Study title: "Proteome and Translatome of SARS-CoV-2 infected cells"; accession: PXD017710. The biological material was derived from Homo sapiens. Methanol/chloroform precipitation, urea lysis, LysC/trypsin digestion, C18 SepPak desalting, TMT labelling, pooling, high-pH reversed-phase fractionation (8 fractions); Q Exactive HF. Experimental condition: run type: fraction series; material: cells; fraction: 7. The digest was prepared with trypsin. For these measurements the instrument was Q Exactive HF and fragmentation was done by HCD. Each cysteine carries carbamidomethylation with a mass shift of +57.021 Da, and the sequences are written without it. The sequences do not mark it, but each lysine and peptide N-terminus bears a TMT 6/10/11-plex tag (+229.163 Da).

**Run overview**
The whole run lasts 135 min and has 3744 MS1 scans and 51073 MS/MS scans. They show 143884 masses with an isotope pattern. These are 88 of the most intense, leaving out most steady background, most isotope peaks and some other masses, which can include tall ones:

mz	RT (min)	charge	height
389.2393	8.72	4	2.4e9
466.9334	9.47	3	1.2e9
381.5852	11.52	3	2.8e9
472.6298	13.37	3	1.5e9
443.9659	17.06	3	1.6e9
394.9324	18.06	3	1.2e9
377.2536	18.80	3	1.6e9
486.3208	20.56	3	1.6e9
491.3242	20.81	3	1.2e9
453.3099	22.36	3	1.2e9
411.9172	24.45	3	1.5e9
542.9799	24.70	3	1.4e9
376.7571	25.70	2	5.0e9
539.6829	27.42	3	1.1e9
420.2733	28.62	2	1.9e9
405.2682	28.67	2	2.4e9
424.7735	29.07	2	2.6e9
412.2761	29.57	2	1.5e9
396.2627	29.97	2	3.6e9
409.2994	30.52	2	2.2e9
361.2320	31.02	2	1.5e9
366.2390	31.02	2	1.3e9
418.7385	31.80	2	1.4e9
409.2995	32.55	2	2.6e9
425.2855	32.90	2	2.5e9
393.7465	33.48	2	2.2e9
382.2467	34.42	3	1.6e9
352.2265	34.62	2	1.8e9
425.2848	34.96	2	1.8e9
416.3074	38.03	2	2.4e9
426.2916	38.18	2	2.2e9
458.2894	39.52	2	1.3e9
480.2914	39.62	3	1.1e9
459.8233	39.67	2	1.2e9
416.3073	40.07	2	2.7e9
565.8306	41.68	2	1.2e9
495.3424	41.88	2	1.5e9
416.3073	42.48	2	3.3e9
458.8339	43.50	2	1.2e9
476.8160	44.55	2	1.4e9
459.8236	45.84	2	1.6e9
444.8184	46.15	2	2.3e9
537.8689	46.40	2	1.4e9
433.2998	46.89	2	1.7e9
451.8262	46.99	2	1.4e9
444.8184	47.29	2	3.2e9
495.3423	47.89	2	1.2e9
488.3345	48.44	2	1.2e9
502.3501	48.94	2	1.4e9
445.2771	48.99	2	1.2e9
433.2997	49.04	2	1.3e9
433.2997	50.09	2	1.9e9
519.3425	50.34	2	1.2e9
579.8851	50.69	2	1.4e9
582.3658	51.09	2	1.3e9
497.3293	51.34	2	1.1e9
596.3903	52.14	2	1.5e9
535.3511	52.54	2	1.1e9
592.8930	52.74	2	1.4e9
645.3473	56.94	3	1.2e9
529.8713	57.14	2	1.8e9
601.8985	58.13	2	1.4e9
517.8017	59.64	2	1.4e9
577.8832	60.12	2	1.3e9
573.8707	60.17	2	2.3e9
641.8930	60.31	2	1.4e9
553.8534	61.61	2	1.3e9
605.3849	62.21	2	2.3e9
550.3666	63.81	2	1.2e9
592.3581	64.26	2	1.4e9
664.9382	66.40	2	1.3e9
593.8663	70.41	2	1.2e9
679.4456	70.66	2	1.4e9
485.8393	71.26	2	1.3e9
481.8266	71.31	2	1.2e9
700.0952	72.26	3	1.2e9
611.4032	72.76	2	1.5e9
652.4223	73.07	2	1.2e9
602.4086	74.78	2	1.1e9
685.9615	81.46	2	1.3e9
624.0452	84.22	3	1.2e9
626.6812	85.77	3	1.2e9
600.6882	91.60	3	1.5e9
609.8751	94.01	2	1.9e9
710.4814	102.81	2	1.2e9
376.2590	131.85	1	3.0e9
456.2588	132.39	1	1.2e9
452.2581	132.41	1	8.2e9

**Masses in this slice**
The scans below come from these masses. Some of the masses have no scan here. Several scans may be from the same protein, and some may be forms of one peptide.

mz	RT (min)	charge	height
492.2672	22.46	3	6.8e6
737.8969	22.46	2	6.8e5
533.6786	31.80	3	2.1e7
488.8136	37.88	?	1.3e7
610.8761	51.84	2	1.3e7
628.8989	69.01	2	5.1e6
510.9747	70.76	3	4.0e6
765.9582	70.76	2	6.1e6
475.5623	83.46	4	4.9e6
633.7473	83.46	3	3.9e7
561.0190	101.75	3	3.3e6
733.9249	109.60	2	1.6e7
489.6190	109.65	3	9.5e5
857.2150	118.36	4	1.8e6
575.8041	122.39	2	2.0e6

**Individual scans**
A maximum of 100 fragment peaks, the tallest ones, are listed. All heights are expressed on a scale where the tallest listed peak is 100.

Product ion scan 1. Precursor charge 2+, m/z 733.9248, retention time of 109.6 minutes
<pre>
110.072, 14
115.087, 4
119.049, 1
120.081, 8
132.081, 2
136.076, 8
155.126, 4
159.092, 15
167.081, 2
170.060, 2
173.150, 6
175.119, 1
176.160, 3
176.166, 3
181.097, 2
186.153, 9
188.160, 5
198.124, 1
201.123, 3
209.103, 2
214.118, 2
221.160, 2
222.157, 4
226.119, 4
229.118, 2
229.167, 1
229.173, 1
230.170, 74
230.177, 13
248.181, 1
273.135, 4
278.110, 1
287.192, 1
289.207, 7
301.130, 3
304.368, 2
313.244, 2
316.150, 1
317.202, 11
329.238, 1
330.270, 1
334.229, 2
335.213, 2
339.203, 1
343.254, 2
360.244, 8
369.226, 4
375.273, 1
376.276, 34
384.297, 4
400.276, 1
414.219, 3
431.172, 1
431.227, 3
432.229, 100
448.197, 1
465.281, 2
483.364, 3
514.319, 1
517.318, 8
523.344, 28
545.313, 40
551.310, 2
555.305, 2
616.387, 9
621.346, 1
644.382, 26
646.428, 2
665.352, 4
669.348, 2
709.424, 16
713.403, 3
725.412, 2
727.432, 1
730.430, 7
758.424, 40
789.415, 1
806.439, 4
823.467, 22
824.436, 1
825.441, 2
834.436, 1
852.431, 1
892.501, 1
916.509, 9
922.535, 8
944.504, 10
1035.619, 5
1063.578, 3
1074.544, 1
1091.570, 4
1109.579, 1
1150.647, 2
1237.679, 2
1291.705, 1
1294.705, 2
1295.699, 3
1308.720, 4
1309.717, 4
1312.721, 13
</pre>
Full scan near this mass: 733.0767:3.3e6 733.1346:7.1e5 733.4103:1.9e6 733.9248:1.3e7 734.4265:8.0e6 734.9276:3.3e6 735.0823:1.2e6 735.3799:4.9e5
Interpretation: SDLVNWFK [0.99]
Explained peaks: 120.081: F immonium | 159.092: W immonium | 201.123: int DL-CO | 214.118: int VN | 229.118: int DL | 230.170: whole tag | 273.135: int NW-CO | 289.207: a1 | 301.130: int NW | 317.202: b1 | 376.276: y1 | 414.219: b2-H2O | 432.229: b2 | 448.197: int NWF | 517.318: a3 | 523.344: y2 | 545.313: b3 | 616.387: a4 | 644.382: b4 | 709.424: y3 | 725.412: precursor-NH3++ | 730.430: a5 | 758.424: b5 | 806.439: y4-NH3 | 823.467: y4 | 916.509: a6 | 922.535: y5 | 944.504: b6 | 1035.619: y6 | 1063.578: a7 | 1074.544: b7-NH3 | 1091.570: b7 | 1150.647: y7

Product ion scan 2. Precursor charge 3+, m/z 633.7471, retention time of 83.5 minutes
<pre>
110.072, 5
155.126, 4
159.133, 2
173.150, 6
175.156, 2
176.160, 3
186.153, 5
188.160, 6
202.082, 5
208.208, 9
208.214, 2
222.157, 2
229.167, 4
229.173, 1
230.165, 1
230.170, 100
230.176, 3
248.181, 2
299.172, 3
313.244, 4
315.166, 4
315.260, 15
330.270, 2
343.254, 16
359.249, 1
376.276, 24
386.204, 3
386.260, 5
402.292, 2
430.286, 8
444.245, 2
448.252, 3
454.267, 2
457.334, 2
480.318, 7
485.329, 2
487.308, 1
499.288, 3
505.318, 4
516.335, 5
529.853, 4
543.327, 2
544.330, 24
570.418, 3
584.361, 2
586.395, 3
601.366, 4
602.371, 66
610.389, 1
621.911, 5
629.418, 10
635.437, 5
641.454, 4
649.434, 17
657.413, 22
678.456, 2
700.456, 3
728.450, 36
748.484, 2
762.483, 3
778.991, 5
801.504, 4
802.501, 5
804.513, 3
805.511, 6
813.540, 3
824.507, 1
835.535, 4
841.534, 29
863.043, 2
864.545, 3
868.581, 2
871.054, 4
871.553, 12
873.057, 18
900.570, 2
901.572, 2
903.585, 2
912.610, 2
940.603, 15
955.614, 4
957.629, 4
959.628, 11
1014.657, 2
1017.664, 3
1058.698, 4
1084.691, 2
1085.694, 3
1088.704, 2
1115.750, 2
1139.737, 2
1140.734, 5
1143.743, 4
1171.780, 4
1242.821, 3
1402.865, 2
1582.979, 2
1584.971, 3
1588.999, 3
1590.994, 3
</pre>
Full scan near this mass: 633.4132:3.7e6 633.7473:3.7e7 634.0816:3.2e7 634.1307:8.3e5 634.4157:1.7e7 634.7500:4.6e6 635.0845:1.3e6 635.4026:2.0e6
Interpretation: LSNLALVKPEK [0.99]
Explained peaks: 202.082: int SN | 230.170: whole tag | 299.172: int NLA | 315.166: int SNL | 315.260: a1 | 343.254: b1 | 359.249: y1-NH3 | 376.276: y1 | 386.204: int SNLA | 402.292: a2 | 430.286: b2 | 457.334: int VK | 480.318: y4++ | 487.308: y2-H2O | 505.318: y2 | 516.335: a3 | 529.853: y5++ | 544.330: b3 | 570.418: int LVK | 584.361: y3-H2O | 586.395: y6++ | 602.371: y3 | 621.911: y7++ | 629.418: a4 | 641.454: int ALVK | 649.434: b8++ | 657.413: b4 | 678.456: y8++ | 700.456: a5 | 728.450: b5 | 762.483: b10++ | 778.991: y10++ | 813.540: a6 | 824.507: b6-NH3 | 841.534: b6 | 912.610: a7 | 940.603: b7 | 959.628: y4 | 1058.698: y5 | 1171.780: y6 | 1242.821: y7

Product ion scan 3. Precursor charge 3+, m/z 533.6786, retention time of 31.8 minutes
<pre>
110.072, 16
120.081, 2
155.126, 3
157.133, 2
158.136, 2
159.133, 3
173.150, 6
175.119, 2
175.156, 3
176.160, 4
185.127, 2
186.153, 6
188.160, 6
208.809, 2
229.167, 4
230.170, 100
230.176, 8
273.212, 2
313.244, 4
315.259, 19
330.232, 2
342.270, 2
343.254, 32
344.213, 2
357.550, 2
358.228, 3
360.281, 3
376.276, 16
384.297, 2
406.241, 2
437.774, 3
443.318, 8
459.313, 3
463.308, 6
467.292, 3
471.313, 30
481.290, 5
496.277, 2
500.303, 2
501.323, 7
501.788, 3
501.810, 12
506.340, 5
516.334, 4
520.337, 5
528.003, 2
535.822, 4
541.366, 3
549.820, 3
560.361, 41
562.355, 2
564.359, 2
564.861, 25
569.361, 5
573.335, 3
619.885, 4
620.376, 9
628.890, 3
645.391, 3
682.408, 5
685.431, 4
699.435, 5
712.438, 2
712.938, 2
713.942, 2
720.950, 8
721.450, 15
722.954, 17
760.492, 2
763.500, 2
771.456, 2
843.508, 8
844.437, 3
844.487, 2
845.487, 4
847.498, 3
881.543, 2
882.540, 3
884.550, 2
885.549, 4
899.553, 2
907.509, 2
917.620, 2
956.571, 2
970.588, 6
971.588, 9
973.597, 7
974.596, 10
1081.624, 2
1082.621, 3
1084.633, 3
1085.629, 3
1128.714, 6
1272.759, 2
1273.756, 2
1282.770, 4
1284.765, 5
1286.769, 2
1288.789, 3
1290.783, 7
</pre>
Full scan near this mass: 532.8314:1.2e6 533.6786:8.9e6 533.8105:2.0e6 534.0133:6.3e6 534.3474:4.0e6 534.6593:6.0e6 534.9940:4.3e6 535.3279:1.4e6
Interpretation: LQPNKPSK [0.99]
Explained peaks: 230.170: whole tag | 315.259: a1 | 343.254: b1 | 376.276: y1 | 443.318: a2 | 459.313: y4++ | 463.308: y2 | 471.313: b2 | 516.334: y5++ | 520.337: b5++ | 528.003: precursor-NH3+++ | 560.361: y3 | 564.861: y6++ | 569.361: int PNK | 619.885: y7-H2O++ | 620.376: y7-NH3++ | 628.890: y7++ | 682.408: b4 | 917.620: y4 | 1128.714: y6

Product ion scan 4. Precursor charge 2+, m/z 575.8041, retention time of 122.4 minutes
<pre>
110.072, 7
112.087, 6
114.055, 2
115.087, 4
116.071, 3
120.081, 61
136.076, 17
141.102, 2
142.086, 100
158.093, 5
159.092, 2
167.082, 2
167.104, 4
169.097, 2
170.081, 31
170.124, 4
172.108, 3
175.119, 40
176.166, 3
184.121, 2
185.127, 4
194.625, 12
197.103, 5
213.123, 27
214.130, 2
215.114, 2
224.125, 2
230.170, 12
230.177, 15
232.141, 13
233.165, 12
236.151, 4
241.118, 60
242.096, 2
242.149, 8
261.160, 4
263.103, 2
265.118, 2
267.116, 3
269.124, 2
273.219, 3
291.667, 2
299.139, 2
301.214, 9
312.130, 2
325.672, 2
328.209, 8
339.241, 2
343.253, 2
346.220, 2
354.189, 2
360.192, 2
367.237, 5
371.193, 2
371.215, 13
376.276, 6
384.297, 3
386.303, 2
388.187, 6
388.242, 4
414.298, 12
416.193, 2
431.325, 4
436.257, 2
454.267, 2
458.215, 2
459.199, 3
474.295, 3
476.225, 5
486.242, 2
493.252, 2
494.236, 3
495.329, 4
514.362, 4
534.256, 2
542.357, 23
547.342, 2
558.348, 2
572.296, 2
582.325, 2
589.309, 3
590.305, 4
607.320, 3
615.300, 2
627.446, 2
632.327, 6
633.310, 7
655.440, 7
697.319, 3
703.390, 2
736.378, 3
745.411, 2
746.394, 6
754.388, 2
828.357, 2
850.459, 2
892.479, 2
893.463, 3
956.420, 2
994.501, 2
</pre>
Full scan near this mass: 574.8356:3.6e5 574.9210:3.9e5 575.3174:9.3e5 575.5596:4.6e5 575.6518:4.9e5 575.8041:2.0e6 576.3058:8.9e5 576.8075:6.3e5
Interpretation: no reliable match

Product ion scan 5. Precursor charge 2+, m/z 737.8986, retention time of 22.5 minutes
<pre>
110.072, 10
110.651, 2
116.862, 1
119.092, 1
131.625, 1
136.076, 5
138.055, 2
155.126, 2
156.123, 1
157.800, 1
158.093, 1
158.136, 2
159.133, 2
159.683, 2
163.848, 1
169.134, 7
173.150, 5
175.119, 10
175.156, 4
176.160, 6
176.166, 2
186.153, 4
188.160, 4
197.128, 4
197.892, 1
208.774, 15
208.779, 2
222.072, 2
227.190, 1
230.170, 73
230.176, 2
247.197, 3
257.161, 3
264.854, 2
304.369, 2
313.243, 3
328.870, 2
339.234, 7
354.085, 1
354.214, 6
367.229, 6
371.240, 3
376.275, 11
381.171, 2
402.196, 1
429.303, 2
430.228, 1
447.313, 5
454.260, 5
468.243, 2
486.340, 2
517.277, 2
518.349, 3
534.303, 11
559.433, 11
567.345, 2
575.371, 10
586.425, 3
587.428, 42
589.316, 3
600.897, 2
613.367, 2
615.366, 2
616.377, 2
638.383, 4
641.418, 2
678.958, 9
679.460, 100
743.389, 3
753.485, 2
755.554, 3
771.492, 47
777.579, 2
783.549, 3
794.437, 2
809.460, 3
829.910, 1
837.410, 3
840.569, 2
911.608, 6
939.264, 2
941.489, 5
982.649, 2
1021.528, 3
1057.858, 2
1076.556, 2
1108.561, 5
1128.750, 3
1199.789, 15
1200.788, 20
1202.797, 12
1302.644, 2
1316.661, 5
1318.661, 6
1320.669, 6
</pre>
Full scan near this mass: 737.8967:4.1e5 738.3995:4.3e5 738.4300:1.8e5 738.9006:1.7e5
Interpretation: HSLASSEYPVR [0.90]
Explained peaks: 110.072: H immonium | 136.076: Y immonium | 158.093: y1-NH3 | 175.119: y1 | 230.170: whole tag | 257.161: y2-NH3 | 339.234: a1 | 354.214: y3-NH3 | 367.229: b1 | 371.240: y3 | 454.260: b2 | 517.277: y4-NH3 | 534.303: y4 | 567.345: b3 | 638.383: b4 | 794.437: b6-H2O | 837.410: y7 | 941.489: b7 | 1021.528: y9 | 1108.561: y10
Probably co-isolated: QSSGPGASSGTSGDHGELVVR (3+), giving 486.340: y4 | 589.316: b4 | 743.389: b6 | 809.460: y7

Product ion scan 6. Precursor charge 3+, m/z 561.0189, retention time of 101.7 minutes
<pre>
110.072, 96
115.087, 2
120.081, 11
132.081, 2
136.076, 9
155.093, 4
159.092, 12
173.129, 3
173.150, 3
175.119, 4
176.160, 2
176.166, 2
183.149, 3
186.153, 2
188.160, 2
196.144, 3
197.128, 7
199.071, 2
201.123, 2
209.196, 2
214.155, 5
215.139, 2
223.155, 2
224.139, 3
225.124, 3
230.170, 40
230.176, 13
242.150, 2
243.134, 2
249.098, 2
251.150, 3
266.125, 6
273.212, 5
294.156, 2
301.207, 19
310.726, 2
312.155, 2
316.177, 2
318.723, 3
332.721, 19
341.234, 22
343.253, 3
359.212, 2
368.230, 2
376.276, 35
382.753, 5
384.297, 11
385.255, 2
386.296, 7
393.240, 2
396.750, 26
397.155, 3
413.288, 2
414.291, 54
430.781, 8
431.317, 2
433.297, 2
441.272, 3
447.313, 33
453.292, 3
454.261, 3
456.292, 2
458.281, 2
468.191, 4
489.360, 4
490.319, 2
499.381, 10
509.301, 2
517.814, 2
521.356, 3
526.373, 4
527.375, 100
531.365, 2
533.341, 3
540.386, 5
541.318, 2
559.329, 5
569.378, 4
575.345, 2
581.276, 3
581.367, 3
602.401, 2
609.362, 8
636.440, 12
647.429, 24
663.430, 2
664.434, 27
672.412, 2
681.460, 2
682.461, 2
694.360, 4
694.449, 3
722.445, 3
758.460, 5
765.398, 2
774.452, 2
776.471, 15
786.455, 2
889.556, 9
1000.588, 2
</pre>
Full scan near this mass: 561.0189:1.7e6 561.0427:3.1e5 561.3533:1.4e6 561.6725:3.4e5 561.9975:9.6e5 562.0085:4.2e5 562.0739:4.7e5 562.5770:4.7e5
Interpretation: ALLHQLESLAK [0.99]
Explained peaks: 110.072: H immonium | 173.129: int SL-CO | 201.123: int SL | 214.155: int QL-CO | 215.139: int LE-CO | 223.155: int LH-CO | 225.124: int LE-H2O | 230.170: whole tag | 242.150: int QL | 243.134: int LE | 251.150: int LH | 266.125: int HQ | 273.212: a1 | 301.207: b1 | 332.721: b4++ | 376.276: y1 | 386.296: a2 | 396.750: b5++ | 414.291: b2 | 447.313: y2 | 453.292: b6++ | 499.381: a3 | 517.814: b7++ | 527.375: b3 | 609.362: b9-NH3++ | 636.440: a4 | 647.429: y4 | 664.434: b4 | 758.460: y5-H2O | 776.471: y5 | 889.556: y6 | 1000.588: y7-NH3

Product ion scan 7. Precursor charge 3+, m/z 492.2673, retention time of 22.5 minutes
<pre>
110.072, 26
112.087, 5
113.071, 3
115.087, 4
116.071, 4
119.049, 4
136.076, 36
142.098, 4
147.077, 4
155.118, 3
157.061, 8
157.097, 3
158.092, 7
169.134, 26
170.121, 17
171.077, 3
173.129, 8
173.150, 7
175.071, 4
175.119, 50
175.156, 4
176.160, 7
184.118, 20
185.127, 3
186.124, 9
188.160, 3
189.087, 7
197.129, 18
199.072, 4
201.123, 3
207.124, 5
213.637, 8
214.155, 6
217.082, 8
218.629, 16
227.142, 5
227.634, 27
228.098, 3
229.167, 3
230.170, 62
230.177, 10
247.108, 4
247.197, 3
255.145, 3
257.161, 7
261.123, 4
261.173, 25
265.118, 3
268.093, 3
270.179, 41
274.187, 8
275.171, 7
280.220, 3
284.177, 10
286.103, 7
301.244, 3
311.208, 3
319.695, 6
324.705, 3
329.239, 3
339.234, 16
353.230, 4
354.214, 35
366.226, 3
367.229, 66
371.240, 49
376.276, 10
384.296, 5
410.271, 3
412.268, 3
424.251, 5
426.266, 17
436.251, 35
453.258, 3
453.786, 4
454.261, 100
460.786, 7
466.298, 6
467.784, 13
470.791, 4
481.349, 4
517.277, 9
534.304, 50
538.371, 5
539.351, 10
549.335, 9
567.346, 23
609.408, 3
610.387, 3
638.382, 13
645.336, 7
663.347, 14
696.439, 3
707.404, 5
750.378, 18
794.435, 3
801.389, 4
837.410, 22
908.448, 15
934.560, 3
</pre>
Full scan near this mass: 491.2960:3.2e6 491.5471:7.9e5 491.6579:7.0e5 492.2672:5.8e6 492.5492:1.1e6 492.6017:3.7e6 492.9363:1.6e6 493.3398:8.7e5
Same neutral mass as scan 5, at another charge and at about the same time. Shared peaks include that scan's b1, b2, b3, b4, y1, y3, y4 and y7.
Interpretation: HSLASSEYPVR [0.99]
Explained peaks: 110.072: H immonium | 112.087: R-NH3 immonium | 136.076: Y immonium | 147.077: int SS-CO | 157.061: int SS-H2O | 158.092: y1-NH3 | 169.134: int PV-CO | 173.129: int SL-CO | 175.071: int SS | 175.119: y1 | 184.118: b1++ | 185.127: int LA | 186.124: y3++ | 189.087: int SE-CO | 197.129: int PV | 199.072: int SE-H2O | 201.123: int SL | 217.082: int SE | 218.629: b2-H2O++ | 227.634: b2++ | 230.170: whole tag | 257.161: y2-NH3 | 261.123: int YP | 274.187: y2 | 275.171: b3-H2O++ | 284.177: b3++ | 319.695: b4++ | 339.234: a1 | 353.230: y3-H2O | 354.214: y3-NH3 | 367.229: b1 | 371.240: y3 | 426.266: a2 | 436.251: b2-H2O | 454.261: b2 | 517.277: y4-NH3 | 534.304: y4 | 539.351: a3 | 549.335: b3-H2O | 567.346: b3 | 610.387: a4 | 638.382: b4 | 645.336: y5-H2O | 663.347: y5 | 707.404: b5-H2O | 750.378: y6 | 794.435: b6-H2O | 837.410: y7 | 908.448: y8

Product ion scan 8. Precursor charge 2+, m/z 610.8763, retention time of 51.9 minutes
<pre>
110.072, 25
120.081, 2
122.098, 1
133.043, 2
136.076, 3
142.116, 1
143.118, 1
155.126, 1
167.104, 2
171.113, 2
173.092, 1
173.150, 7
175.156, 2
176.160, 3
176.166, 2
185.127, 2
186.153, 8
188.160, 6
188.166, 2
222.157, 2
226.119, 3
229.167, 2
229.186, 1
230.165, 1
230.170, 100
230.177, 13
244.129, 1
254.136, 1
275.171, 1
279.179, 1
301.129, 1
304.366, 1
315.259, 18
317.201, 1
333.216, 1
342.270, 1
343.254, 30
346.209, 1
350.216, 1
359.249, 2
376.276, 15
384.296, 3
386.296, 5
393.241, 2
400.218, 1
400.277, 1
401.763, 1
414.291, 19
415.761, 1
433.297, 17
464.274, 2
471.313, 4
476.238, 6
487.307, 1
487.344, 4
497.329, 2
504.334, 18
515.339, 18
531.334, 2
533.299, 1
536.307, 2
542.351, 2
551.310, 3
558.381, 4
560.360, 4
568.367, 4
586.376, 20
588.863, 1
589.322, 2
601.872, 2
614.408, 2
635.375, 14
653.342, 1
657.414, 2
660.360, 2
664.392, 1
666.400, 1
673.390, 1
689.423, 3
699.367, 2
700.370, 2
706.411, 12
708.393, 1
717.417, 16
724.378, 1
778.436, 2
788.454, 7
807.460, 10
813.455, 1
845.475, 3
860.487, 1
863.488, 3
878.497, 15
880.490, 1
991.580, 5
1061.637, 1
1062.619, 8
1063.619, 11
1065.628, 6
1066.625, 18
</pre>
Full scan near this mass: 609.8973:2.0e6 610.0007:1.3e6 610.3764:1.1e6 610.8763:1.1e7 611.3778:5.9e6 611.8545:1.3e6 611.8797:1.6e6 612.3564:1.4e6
Interpretation: LATAMAGK [0.99]
Explained peaks: 173.092: int AT | 226.119: int ATA-H2O | 230.170: whole tag | 244.129: int ATA | 315.259: a1 | 343.254: b1 | 359.249: y1-NH3 | 376.276: y1 | 386.296: a2 | 414.291: b2 | 433.297: y2 | 487.307: y3-NH3 | 487.344: a3 | 497.329: b3-H2O | 504.334: y3 | 515.339: b3 | 558.381: a4 | 568.367: b4-H2O | 586.376: b4 | 601.872: precursor-H2O++ | 635.375: y4 | 689.423: a5 | 706.411: y5 | 717.417: b5 | 788.454: b6 | 807.460: y6 | 845.475: b7 | 860.487: y7-H2O | 878.497: y7

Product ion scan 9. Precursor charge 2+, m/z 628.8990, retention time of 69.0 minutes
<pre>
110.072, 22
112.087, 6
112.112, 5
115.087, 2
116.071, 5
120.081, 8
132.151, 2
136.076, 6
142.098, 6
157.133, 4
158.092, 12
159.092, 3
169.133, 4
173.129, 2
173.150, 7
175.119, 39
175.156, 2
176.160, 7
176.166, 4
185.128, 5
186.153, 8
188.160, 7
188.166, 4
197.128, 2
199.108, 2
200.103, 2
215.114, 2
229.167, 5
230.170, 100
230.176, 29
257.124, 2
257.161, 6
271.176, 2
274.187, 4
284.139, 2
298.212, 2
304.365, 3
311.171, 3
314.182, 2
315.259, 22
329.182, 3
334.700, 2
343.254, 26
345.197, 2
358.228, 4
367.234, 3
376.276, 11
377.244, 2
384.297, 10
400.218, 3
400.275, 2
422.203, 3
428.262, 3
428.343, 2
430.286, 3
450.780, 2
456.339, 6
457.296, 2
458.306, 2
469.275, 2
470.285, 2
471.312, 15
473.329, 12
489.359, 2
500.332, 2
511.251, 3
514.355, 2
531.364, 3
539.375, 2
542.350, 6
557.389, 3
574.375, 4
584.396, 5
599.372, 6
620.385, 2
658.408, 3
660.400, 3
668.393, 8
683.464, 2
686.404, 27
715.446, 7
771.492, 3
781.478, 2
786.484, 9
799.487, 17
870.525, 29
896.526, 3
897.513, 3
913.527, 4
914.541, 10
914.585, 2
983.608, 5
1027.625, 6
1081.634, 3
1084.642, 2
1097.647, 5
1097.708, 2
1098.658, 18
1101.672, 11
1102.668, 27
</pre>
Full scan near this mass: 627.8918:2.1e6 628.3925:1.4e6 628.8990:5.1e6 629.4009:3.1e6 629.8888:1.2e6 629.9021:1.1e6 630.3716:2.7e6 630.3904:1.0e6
Interpretation: LQAGSIAIVR [0.99]
Explained peaks: 112.087: R-NH3 immonium | 158.092: y1-NH3 | 175.119: y1 | 230.170: whole tag | 257.124: int QAG | 257.161: y2-NH3 | 274.187: y2 | 298.212: int IAI | 315.259: a1 | 329.182: int AGSI | 343.254: b1 | 358.228: y7++ | 458.306: y4 | 471.312: b2 | 514.355: a3 | 542.350: b3 | 599.372: b4 | 620.385: precursor-NH3++ | 658.408: a5 | 668.393: b5-H2O | 686.404: b5 | 715.446: y7 | 771.492: a6 | 781.478: b6-H2O | 786.484: y8 | 799.487: b6 | 870.525: b7 | 896.526: y9-H2O | 897.513: y9-NH3 | 914.541: y9 | 983.608: b8

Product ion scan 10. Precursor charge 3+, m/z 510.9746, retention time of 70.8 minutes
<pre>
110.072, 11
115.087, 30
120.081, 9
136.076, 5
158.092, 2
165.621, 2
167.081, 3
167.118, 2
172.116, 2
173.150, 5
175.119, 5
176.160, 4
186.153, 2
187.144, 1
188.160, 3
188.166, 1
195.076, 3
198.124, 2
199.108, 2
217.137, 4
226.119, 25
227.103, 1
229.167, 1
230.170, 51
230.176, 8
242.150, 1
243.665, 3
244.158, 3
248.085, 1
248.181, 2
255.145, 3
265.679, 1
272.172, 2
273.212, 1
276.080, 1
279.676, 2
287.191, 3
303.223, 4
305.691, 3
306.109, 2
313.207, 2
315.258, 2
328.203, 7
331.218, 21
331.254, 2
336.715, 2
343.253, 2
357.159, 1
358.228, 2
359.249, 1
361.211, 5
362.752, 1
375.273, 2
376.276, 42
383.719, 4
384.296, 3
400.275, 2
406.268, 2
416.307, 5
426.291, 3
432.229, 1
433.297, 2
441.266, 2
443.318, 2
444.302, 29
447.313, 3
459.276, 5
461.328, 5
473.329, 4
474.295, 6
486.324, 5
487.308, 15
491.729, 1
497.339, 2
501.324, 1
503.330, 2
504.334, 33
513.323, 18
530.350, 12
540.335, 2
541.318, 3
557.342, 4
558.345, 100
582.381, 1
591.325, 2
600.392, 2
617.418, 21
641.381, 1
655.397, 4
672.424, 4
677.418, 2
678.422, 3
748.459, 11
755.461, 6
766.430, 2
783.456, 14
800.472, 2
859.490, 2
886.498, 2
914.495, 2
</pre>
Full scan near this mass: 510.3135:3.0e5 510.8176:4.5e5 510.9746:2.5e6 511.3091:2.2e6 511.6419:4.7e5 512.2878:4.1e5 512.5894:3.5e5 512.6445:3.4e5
Interpretation: TLNPQMLQK [0.99]
Explained peaks: 198.124: int PQ-CO | 226.119: int PQ | 230.170: whole tag | 242.150: int LQ | 244.158: y2-NH3++ | 303.223: a1 | 331.218: b1 | 357.159: int PQM | 359.249: y1-NH3 | 376.276: y1 | 416.307: a2 | 426.291: b2-H2O | 444.302: b2 | 486.324: y2-H2O | 487.308: y2-NH3 | 504.334: y2 | 530.350: a3 | 540.335: b3-H2O | 541.318: b3-NH3 | 558.345: b3 | 600.392: y3-NH3 | 617.418: y3 | 655.397: b4 | 748.459: y4 | 755.461: a5 | 766.430: b5-NH3 | 783.456: b5 | 859.490: y5-NH3 | 886.498: a6 | 914.495: b6

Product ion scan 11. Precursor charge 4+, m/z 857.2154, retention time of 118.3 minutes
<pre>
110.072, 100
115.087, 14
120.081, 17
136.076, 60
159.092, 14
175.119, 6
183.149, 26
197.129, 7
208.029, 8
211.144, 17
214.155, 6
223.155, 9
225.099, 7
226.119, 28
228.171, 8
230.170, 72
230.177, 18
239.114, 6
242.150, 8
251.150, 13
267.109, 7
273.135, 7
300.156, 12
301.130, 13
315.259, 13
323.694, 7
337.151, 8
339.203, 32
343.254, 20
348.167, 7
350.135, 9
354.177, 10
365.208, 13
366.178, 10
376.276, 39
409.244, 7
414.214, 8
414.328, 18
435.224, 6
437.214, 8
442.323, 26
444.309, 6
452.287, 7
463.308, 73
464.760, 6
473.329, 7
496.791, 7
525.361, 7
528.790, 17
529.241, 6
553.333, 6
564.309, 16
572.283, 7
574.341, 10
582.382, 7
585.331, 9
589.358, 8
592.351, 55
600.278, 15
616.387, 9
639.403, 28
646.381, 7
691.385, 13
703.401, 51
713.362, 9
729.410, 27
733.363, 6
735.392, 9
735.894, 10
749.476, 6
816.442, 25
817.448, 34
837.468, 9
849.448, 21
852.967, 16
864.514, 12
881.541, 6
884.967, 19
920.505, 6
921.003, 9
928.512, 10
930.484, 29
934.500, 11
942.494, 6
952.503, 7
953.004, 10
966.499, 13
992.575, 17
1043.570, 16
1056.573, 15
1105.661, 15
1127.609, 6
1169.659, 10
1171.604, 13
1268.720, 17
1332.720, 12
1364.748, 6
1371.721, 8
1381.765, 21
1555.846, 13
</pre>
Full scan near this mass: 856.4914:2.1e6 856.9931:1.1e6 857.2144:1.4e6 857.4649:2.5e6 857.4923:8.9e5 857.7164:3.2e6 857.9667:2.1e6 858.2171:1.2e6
Interpretation: LVM(+15.99)GGPQQLYHLDAYIPLQINSHESK [0.99]
Explained peaks: 110.072: H immonium | 136.076: Y immonium | 183.149: int IP-CO | 211.144: int IP | 214.155: int QL-CO | 223.155: y2-H2O++ | 225.099: int SH | 226.119: int PQ | 230.170: whole tag | 239.114: int HE-CO | 242.150: int QL | 251.150: int HL | 267.109: int HE | 273.135: int YH-CO | 300.156: int LDA | 301.130: int YH | 315.259: a1 | 339.203: int PLQ | 343.254: b1 | 350.135: int DAY | 354.177: int PQQ | 365.208: y4++ | 366.178: int HLD | 376.276: y1 | 414.214: int LYH | 414.328: a2 | 437.214: int HLDA | 442.323: b2 | 452.287: int IPLQ | 463.308: y2 | 525.361: b3-CH4SO | 529.241: int YHLD | 574.341: y3-H2O | 582.382: b4-CH4SO | 589.358: b3 | 592.351: y3 | 639.403: b5-CH4SO | 646.381: b4 | 691.385: y10++ | 703.401: b5 | 729.410: y4 | 735.392: b11++ | 735.894: b11++ iso1 | 816.442: y5 | 849.448: b13++ | 864.514: b7-CH4SO | 884.967: b14++ | 928.512: b7 | 930.484: y6 | 966.499: b15++ | 992.575: b8-CH4SO | 1043.570: y7 | 1056.573: b8 | 1105.661: b9-CH4SO | 1169.659: b9 | 1268.720: b10-CH4SO | 1332.720: b10 | 1364.748: y10-NH3 | 1381.765: y10

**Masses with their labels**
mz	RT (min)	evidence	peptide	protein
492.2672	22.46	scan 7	HSLASSEYPVR	GALK1
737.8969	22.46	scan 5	HSLASSEYPVR	GALK1
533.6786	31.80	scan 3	LQPNKPSK	SDAD1
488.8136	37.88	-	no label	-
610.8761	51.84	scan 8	LATAMAGK	SDAD1
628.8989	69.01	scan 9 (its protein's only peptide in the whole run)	LQAGSIAIVR	MLKL (rests on one peptide)
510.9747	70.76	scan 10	TLNPQMLQK	SDAD1
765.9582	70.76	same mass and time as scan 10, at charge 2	TLNPQMLQK	SDAD1
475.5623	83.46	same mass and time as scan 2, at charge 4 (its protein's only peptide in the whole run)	LSNLALVKPEK	PDCD5 (rests on one peptide)
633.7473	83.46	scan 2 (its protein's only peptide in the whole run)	LSNLALVKPEK	PDCD5 (rests on one peptide)
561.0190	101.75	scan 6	ALLHQLESLAK	TRIM24
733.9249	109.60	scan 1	SDLVNWFK	NRDC
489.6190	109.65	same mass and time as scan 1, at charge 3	SDLVNWFK	NRDC
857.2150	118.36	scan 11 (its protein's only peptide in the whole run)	LVM(+15.99)GGPQQLYHLDAYIPLQINSHESK	PIH1D1 (rests on one peptide)
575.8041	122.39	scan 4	no label	-

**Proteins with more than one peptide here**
- Scans 3, 8 and 10: 3 peptides of Protein SDA1 homolog (SDAD1, Q9NVU7). These scans cover residues 47-54, 441-449 and 614-621 of its 687 residues.